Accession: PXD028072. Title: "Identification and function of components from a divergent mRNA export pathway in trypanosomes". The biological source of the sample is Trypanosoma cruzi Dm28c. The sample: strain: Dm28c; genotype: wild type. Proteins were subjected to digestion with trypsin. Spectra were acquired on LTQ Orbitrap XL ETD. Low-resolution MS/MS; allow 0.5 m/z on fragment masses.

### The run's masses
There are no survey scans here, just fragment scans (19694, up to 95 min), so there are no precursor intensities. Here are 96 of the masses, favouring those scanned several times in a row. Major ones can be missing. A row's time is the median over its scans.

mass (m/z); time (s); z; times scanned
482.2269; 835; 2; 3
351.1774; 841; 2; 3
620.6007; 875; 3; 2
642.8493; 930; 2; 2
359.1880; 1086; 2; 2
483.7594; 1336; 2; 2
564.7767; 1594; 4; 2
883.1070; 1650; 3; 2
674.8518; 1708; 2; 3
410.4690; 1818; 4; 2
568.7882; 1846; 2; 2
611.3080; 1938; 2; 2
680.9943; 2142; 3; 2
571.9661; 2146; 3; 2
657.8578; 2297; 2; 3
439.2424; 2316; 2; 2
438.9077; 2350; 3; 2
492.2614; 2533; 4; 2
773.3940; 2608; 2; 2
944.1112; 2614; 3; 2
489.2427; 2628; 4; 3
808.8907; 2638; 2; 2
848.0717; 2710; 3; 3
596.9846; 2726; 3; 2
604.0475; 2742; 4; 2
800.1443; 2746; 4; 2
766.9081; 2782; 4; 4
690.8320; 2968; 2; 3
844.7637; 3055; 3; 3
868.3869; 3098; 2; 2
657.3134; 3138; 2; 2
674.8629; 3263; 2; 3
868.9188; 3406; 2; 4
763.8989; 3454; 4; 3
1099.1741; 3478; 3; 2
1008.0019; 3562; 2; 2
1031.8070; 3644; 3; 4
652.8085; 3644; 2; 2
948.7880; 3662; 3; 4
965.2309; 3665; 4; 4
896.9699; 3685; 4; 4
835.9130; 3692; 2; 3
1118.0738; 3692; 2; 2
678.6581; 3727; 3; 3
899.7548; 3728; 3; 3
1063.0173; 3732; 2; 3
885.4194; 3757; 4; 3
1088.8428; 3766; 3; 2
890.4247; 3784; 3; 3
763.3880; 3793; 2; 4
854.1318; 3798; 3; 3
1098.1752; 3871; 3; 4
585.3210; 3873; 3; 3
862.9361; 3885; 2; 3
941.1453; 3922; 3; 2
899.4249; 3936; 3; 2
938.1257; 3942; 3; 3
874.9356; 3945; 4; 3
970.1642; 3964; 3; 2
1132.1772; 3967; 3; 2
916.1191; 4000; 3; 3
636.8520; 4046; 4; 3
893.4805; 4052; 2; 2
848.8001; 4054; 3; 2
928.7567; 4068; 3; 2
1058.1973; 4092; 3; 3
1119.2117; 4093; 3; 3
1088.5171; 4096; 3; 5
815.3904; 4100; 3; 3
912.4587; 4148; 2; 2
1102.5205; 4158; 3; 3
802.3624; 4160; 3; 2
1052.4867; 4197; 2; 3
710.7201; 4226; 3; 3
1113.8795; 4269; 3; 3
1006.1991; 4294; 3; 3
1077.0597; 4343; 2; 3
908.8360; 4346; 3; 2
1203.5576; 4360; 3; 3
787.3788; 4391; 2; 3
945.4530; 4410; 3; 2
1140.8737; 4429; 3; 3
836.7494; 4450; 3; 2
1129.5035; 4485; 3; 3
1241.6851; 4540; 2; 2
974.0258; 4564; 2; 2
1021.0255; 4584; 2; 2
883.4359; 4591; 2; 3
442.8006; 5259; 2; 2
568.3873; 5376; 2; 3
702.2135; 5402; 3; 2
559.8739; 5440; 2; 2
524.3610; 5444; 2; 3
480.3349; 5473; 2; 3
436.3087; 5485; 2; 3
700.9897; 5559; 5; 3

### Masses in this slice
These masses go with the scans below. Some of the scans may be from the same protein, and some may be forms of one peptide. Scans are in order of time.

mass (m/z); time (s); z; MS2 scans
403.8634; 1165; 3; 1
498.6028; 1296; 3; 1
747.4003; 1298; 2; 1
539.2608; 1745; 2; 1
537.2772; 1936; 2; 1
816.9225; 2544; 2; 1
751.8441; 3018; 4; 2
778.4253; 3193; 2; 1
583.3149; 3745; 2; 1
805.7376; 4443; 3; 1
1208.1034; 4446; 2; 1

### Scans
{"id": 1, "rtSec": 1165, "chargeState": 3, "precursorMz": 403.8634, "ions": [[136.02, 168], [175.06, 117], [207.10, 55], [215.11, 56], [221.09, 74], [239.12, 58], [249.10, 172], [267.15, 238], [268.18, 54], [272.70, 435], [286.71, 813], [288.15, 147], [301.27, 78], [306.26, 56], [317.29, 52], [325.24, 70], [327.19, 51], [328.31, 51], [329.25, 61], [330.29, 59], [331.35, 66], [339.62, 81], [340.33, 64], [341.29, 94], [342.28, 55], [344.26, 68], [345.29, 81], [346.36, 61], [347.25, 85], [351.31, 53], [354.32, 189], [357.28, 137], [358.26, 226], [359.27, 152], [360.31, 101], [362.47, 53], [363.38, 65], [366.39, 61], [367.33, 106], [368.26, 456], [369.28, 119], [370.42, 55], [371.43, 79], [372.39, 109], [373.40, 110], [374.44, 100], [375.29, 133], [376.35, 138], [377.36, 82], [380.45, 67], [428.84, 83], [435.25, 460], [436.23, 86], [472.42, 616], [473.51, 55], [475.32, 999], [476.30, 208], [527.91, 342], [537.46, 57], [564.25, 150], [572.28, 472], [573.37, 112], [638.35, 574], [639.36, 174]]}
Peak identities: 475.32 -> y5, 286.71 -> b5^2, 472.42 -> y9^2, 638.35 -> y6, 572.28 -> b5, 435.25 -> b4, 368.26 -> b6^2, 267.15 -> b2, 476.30 -> y5 13C, 639.36 -> y6 13C, 249.10 -> b2-H2O, 136.02 -> imm(Y), 175.06 -> y1, 573.37 -> b5 13C, 436.23 -> b4 13C, 347.25 -> y3, 329.25 -> y3-H2O, 239.12 -> a2
Peptide candidates: {"HEPAHYAGTAR": "99%"}

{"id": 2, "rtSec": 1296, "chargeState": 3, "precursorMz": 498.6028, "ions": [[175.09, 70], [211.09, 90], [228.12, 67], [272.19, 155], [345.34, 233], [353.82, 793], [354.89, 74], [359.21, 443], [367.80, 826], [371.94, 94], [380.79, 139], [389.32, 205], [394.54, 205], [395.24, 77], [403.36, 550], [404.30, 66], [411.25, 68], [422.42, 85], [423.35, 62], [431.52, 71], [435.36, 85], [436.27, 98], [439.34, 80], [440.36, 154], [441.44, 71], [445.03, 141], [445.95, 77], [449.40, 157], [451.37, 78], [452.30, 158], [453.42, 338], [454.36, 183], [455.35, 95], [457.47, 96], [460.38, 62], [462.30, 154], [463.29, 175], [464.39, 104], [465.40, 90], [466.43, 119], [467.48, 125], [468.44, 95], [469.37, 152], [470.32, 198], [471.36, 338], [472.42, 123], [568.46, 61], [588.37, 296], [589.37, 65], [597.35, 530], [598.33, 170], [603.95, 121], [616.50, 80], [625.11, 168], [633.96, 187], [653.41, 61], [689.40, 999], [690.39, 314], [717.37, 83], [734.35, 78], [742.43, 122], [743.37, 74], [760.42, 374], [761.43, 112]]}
Peak identities: 689.40 -> y6, 367.80 -> b7^2, 403.36 -> b8^2, 597.35 -> b6, 359.21 -> y3, 760.42 -> y7, 690.39 -> y6 13C, 588.37 -> y5, 345.34 -> y6^2, 470.32 -> y4-NH3, 633.96 -> y12^2, 598.33 -> b6 13C, 449.40 -> y8^2, 380.79 -> y7^2, 603.95 -> b12^2, 761.43 -> y7 13C, 211.09 -> b2-NH3, 734.35 -> b7, 175.09 -> y1, 228.12 -> b2, 589.37 -> y5 13C, 568.46 -> b11^2
Peptide candidates: {"ARPASNHATTQALR": "99%"}

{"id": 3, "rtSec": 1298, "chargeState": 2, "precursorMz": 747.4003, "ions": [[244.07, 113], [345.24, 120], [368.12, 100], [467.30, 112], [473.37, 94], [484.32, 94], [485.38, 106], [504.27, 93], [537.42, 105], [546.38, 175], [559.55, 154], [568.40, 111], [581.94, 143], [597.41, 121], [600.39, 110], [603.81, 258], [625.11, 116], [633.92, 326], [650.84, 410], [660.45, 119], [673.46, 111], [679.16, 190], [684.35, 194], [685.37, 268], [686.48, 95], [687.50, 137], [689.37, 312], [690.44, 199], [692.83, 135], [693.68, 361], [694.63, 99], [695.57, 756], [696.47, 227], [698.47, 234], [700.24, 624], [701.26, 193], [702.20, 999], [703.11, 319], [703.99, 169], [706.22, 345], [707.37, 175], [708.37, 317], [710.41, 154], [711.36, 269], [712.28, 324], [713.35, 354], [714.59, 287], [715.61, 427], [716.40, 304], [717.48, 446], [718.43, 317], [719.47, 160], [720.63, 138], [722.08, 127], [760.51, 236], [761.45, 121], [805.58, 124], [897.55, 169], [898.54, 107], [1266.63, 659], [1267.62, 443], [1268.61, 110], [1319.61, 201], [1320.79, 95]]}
Same neutral mass as scan 2, at another charge and at about the same time. The peaks in common include scan 2's b6, b11^2, y6, y7 and y12^2.
Peak identities: 1266.63 -> y12, 1267.62 -> y12 13C, 633.92 -> y12^2, 712.28 -> y13^2, 689.37 -> y6, 760.51 -> y7, 1319.61 -> b13, 897.55 -> y8, 805.58 -> b8, 761.45 -> y7 13C, 597.41 -> b6, 660.45 -> b13^2, 568.40 -> b11^2, 898.54 -> y8 13C, 368.12 -> a4, 1320.79 -> b13 13C
Peptide candidates: {"ARPASNHATTQALR": "99%"}

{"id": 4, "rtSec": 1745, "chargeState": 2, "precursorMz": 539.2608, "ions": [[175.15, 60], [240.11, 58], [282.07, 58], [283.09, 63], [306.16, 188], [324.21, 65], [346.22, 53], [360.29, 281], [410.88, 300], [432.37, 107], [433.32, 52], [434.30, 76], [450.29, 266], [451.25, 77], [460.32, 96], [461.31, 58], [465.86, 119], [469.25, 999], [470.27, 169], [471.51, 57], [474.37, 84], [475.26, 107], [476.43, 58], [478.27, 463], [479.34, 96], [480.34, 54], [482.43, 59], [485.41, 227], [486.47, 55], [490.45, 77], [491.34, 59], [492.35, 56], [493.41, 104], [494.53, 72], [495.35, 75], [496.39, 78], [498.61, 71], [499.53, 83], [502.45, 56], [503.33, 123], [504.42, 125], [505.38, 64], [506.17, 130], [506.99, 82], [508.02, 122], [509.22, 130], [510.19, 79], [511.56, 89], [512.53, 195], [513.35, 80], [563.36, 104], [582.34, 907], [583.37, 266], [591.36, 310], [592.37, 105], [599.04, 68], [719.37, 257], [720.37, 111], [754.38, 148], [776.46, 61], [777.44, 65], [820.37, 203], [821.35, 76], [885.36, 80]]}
Peak identities: 469.25 -> y3, 582.34 -> y4, 478.27 -> b4-H2O, 591.36 -> b5-H2O, 410.88 -> y6^2, 360.29 -> y5^2, 583.37 -> y4 13C, 719.37 -> y5, 820.37 -> y6, 306.16 -> y2, 470.27 -> y3 13C, 754.38 -> b6-H2O, 720.37 -> y5 13C, 592.37 -> b5-H2O 13C, 479.34 -> b4-H2O 13C, 885.36 -> b7-H2O, 821.35 -> y6 13C, 175.15 -> y1, 240.11 -> b2-H2O
Peptide candidates: {"EQTHLYMR": "99%"}

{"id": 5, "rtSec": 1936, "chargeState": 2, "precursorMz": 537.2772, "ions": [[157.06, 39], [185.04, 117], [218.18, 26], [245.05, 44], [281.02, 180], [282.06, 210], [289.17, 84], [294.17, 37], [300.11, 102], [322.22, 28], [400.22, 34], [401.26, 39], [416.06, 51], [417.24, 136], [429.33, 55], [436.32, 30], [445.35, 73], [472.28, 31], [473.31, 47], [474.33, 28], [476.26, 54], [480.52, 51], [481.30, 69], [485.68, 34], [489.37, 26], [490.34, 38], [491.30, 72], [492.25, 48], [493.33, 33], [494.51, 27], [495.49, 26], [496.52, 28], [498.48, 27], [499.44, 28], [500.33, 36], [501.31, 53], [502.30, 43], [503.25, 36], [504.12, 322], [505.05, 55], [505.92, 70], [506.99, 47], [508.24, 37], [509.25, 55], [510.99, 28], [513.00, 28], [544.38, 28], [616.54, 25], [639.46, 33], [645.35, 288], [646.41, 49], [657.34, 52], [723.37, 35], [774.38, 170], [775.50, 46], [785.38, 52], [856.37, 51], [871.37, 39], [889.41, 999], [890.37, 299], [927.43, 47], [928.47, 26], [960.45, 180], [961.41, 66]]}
Peak identities: 889.41 -> y8, 890.37 -> y8 13C, 645.35 -> y6, 282.06 -> b3-H2O, 960.45 -> y9, 774.38 -> y7, 417.24 -> y4, 185.04 -> b2, 300.11 -> b3, 289.17 -> y3, 961.41 -> y9 13C, 429.33 -> b4, 657.34 -> b6, 785.38 -> b7, 856.37 -> b8, 646.41 -> y6 13C, 927.43 -> b9, 775.50 -> y7 13C, 871.37 -> y8-H2O, 401.26 -> a4, 157.06 -> a2, 400.22 -> y4-NH3, 218.18 -> y2, 928.47 -> b9 13C
Peptide candidates: {"LADEDIQAAK": "99%"}

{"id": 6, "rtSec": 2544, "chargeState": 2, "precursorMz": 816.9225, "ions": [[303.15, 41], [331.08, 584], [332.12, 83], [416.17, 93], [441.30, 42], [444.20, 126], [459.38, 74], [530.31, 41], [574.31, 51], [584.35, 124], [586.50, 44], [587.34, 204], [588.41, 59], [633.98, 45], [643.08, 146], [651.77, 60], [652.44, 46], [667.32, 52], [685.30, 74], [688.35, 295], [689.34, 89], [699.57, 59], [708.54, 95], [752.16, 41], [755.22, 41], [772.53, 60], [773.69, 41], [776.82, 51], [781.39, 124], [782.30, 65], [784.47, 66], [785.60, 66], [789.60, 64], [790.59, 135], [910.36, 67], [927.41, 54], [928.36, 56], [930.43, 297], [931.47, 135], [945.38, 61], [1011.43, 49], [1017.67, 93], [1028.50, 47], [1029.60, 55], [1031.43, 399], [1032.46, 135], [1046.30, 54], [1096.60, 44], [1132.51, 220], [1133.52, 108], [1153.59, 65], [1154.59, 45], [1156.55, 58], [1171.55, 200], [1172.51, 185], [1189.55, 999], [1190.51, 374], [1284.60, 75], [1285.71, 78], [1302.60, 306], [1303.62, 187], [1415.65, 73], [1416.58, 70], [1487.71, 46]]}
Peak identities: 1189.55 -> y12, 331.08 -> b3 or y3, 1031.43 -> y10, 1190.51 -> y12 13C, 1302.60 -> y13, 930.43 -> y9, 688.35 -> y7, 1132.51 -> y11, 587.34 -> y6, 1171.55 -> y12-H2O, 1303.62 -> y13 13C, 1032.46 -> y10 13C, 931.47 -> y9 13C, 444.20 -> b4, 584.35 -> b6-H2O, 1133.52 -> y11 13C, 708.54 -> y14^2, 416.17 -> a4, 689.34 -> y7 13C, 459.38 -> y4, 685.30 -> b7-H2O, 945.38 -> b9, 651.77 -> y13^2, 588.41 -> y6 13C, 1156.55 -> b12-H2O, 928.36 -> b9-NH3, 927.41 -> b9-H2O, 1046.30 -> b10, 574.31 -> a6, 1028.50 -> b10-H2O, 441.30 -> y4-H2O, 303.15 -> a3, 530.31 -> y5
Peptide candidates: {"C(+57.02)GLLGTTNQTGAQIAK": "99%"}

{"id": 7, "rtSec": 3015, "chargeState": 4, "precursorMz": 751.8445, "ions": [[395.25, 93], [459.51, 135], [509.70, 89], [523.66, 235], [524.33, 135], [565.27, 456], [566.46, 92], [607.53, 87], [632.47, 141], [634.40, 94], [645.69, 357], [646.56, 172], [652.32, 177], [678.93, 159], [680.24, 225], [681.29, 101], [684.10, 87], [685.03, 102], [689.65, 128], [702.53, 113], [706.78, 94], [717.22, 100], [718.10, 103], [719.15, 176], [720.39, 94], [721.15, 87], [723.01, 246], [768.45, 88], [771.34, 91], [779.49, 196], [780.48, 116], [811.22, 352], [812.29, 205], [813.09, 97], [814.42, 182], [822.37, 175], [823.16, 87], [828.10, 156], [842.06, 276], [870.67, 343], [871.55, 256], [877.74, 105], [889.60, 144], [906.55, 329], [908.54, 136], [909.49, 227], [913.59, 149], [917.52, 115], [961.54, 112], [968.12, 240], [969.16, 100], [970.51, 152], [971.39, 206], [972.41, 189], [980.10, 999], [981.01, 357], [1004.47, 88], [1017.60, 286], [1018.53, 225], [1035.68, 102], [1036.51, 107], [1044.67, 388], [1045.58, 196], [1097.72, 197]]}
Peak identities: 980.10 -> y15^2, 565.27 -> y4, 1044.67 -> y16^2, 645.69 -> b16^3, 811.22 -> y6, 870.67 -> y20^3, 906.55 -> y14^2, 1017.60 -> b17^2, 842.06 -> y13^2, 968.12 -> b16^2, 680.24 -> y5, 971.39 -> y7, 812.29 -> y6 13C, 1097.72 -> b18^2, 652.32 -> b6, 917.52 -> b8, 681.29 -> y5 13C, 395.25 -> b4, 566.46 -> y4 13C
Peptide candidates: {"(-17.03)-QAVLKEQHEFEERPDDVC(+57.02)MDNLYR": "99%"}

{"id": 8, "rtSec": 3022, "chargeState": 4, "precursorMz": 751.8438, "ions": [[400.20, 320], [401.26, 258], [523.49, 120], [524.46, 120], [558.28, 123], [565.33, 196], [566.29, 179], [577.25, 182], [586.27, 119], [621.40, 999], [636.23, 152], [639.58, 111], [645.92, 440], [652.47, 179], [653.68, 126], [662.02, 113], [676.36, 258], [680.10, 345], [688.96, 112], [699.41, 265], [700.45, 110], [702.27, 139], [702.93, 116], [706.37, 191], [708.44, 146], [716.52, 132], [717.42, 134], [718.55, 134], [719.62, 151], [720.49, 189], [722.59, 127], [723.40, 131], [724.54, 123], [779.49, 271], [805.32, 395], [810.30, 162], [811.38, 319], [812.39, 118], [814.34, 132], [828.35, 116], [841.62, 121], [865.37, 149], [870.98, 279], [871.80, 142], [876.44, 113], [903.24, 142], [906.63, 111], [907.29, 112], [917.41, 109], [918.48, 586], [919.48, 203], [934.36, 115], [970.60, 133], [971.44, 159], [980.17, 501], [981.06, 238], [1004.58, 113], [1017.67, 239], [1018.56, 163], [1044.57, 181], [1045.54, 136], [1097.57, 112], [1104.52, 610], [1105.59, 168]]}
The same precursor as scan 7 and at about the same time. Recurring here: that scan's b18^2, y4, y5, y6, y7, y14^2, y15^2 and y16^2.
Peak identities: 980.17 -> y15^2, 645.92 -> b16^3, 680.10 -> y5, 811.38 -> y6, 1017.67 -> b17^2, 565.33 -> y4, 1044.57 -> y16^2, 652.47 -> b6, 971.44 -> y7, 812.39 -> y6 13C, 662.02 -> b11^2, 1097.57 -> b18^2, 906.63 -> y14^2, 917.41 -> b8
Peptide candidates: {"(-17.03)-QAVLKEQHEFEERPDDVC(+57.02)MDNLYR": "99%"}

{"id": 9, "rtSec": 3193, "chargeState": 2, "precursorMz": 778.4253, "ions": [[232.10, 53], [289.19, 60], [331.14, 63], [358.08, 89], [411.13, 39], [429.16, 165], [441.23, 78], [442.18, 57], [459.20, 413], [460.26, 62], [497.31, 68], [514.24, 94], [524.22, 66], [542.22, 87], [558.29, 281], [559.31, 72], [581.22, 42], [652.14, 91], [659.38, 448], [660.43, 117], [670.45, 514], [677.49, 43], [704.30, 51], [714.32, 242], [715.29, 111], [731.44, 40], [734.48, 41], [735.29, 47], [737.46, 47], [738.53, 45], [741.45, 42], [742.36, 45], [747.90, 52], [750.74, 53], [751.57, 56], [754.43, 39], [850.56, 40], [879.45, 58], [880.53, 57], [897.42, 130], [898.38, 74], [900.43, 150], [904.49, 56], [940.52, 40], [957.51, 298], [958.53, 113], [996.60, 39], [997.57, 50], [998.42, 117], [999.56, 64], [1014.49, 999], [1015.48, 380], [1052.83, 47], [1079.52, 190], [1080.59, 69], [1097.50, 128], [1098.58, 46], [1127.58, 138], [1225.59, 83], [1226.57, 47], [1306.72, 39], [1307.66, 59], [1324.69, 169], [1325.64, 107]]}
Peak identities: 1014.49 -> y10, 659.38 -> y6, 459.20 -> y4, 1015.48 -> y10 13C, 957.51 -> y9, 558.29 -> y5, 1079.52 -> b11-H2O, 1324.69 -> b13, 429.16 -> b4, 900.43 -> y8, 1127.58 -> y11, 897.42 -> b9, 1097.50 -> b11, 998.42 -> b10, 660.43 -> y6 13C, 958.53 -> y9 13C, 1325.64 -> b13 13C, 514.24 -> a5, 542.22 -> b5, 1225.59 -> b12, 441.23 -> y4-H2O, 898.38 -> b9 13C, 559.31 -> y5 13C, 524.22 -> b5-H2O, 999.56 -> b10 13C, 331.14 -> y3, 460.26 -> y4 13C, 1307.66 -> b13-NH3, 879.45 -> b9-H2O, 232.10 -> y2, 997.57 -> y10-NH3, 1226.57 -> b12 13C, 1098.58 -> b11 13C, 581.22 -> b6-H2O, 940.52 -> y9-NH3, 754.43 -> y7-H2O, 996.60 -> y10-H2O, 411.13 -> b4-H2O, 1306.72 -> b13-H2O
Peptide candidates: {"ALDEIGGQLTVQVGR": "99%"}

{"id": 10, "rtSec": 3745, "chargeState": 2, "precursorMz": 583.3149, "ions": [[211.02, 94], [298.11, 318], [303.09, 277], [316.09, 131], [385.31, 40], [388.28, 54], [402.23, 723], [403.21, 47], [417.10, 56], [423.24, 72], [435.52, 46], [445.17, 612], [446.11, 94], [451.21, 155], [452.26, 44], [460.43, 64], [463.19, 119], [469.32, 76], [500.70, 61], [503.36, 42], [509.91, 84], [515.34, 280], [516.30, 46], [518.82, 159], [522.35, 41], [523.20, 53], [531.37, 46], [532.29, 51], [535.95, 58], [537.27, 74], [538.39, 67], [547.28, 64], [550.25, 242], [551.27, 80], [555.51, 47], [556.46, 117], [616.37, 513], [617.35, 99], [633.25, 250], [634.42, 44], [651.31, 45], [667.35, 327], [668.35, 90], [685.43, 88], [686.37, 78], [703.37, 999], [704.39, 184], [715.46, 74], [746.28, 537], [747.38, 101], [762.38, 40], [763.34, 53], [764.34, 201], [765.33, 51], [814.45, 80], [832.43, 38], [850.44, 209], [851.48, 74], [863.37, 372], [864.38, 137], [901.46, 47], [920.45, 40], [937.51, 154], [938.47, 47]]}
Peak identities: 703.37 -> y6, 402.23 -> y3, 445.17 -> b4-H2O, 746.28 -> b7-H2O, 616.37 -> y5, 863.37 -> b8, 298.11 -> b3-H2O, 515.34 -> y4, 303.09 -> y2, 633.25 -> b6-H2O, 550.25 -> b5, 850.44 -> y7, 764.34 -> b7, 704.39 -> y6 13C, 518.82 -> y9^2, 937.51 -> y8, 864.38 -> b8 13C, 316.09 -> b3, 463.19 -> b4, 747.38 -> b7-H2O 13C, 617.35 -> y5 13C, 446.11 -> b4-H2O 13C, 211.02 -> b2-H2O, 685.43 -> y6-H2O, 509.91 -> y9-H2O^2, 551.27 -> b5 13C, 469.32 -> y8^2, 851.48 -> y7 13C, 765.33 -> b7 13C, 532.29 -> b5-H2O, 403.21 -> y3 13C, 938.47 -> y8 13C, 516.30 -> y4 13C, 651.31 -> b6, 634.42 -> b6-H2O 13C, 920.45 -> y8-NH3, 832.43 -> y7-H2O
Peptide candidates: {"(+42.01)-SVSFSTLVQR": "99%"}

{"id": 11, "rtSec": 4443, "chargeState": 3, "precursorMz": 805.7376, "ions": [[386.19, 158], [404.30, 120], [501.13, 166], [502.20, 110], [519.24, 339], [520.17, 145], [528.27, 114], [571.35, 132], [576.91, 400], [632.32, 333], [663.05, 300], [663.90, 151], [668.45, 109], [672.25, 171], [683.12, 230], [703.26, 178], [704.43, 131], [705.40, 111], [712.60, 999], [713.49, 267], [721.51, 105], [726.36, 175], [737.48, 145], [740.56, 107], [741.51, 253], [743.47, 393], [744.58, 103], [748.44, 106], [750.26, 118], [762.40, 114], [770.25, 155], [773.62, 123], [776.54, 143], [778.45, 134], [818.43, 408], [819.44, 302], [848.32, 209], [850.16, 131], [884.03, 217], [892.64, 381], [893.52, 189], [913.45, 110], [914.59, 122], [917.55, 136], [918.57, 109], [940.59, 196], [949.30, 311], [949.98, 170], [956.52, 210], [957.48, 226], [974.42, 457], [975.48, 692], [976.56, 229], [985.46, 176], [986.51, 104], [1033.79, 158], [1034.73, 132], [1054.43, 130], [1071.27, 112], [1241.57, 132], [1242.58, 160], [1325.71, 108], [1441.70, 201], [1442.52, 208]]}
Peak identities: 712.60 -> b14-H2O^2, 974.42 -> y9, 818.43 -> y7, 576.91 -> b11-H2O^2, 892.64 -> b17^2, 519.24 -> y5, 632.32 -> y6, 949.30 -> b18^2, 663.05 -> b13-H2O^2, 957.48 -> y9-NH3, 1442.52 -> b14 13C, 1441.70 -> b14, 703.26 -> b6, 386.19 -> y4-H2O, 520.17 -> y5 13C, 917.55 -> y8, 1241.57 -> b12, 1054.43 -> b10-NH3, 404.30 -> y4, 913.45 -> b8, 721.51 -> b14^2
Peptide candidates: {"VAC(+57.02)EENPLASVATVGVWLDAGTR": "90%"}

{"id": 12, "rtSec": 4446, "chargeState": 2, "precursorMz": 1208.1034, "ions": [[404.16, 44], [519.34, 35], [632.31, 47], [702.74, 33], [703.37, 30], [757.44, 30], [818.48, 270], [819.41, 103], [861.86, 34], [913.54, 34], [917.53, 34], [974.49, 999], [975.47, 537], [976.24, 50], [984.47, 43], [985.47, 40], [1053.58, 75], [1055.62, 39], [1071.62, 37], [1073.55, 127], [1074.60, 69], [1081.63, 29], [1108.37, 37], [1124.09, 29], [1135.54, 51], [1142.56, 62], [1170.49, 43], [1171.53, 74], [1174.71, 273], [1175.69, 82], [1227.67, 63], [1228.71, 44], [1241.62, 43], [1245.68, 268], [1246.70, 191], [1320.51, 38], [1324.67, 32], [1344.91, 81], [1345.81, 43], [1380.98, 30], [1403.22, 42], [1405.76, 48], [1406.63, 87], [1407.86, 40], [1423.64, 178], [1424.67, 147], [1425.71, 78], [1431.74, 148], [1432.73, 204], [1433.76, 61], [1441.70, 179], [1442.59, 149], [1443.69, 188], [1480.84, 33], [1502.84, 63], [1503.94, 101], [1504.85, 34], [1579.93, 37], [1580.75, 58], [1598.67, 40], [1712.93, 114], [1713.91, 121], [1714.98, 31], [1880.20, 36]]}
The same neutral mass as scan 11, at another charge and at about the same time. Recurring here: scan 11's b12, b14, y4, y5, y6, y7, y8 and y9.
Peak identities: 974.49 -> y9, 975.47 -> y9 13C, 1174.71 -> y11, 818.48 -> y7, 1245.68 -> y12, 1246.70 -> y12 13C, 1441.70 -> b14, 1423.64 -> b14-H2O, 1442.59 -> b14 13C, 1431.74 -> y14, 1073.55 -> y10, 1713.91 -> y17 13C, 1712.93 -> y17, 819.41 -> y7 13C, 1175.69 -> y11 13C, 1344.91 -> y13, 1053.58 -> b10-H2O, 1074.60 -> y10 13C, 1502.84 -> y15, 1227.67 -> y12-H2O, 1142.56 -> a11, 1580.75 -> b16-NH3, 632.31 -> y6, 404.16 -> y4, 1170.49 -> b11, 1241.62 -> b12, 984.47 -> b9, 1345.81 -> y13 13C, 1055.62 -> y10-H2O, 1579.93 -> b16-H2O, 1071.62 -> b10, 519.34 -> y5, 913.54 -> b8, 917.53 -> y8, 1480.84 -> b15-H2O, 1324.67 -> b13-H2O, 703.37 -> b6
Peptide candidates: {"VAC(+57.02)EENPLASVATVGVWLDAGTR": "99%"}

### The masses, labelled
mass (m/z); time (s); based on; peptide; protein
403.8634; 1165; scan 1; HEPAHYAGTAR; Putative mitochondrial processing peptidase, beta subunit (A0A2V2W2S1)
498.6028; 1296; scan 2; ARPASNHATTQALR; Putative mitochondrial processing peptidase, beta subunit (A0A2V2W2S1)
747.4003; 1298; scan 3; ARPASNHATTQALR; Putative mitochondrial processing peptidase, beta subunit (A0A2V2W2S1)
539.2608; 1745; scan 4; EQTHLYMR; Putative mitochondrial processing peptidase, beta subunit (A0A2V2W2S1)
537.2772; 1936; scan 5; LADEDIQAAK; Putative mitochondrial processing peptidase, beta subunit (A0A2V2W2S1)
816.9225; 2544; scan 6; C(+57.02)GLLGTTNQTGAQIAK; Putative mitochondrial processing peptidase, beta subunit (A0A2V2W2S1)
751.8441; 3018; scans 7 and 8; (-17.03)-QAVLKEQHEFEERPDDVC(+57.02)MDNLYR; Putative mitochondrial processing peptidase, beta subunit (A0A2V2W2S1)
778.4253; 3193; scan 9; ALDEIGGQLTVQVGR; Putative mitochondrial processing peptidase, beta subunit (A0A2V2W2S1)
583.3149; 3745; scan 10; (+42.01)-SVSFSTLVQR; Putative mitochondrial processing peptidase, beta subunit (A0A2V2W2S1)
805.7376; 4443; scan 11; VAC(+57.02)EENPLASVATVGVWLDAGTR; Putative mitochondrial processing peptidase, beta subunit (A0A2V2W2S1)
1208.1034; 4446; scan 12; VAC(+57.02)EENPLASVATVGVWLDAGTR; Putative mitochondrial processing peptidase, beta subunit (A0A2V2W2S1)

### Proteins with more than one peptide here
- Scans 1, 2, 3, 4, 5, 6, 7, 8, 9, 10, 11 and 12: 9 peptides of Putative mitochondrial processing peptidase, beta subunit (C4B63_3g1101, A0A2V2W2S1). These scans cover residues 2-25, 45-78, 83-121 and 143-176 of its 489 residues.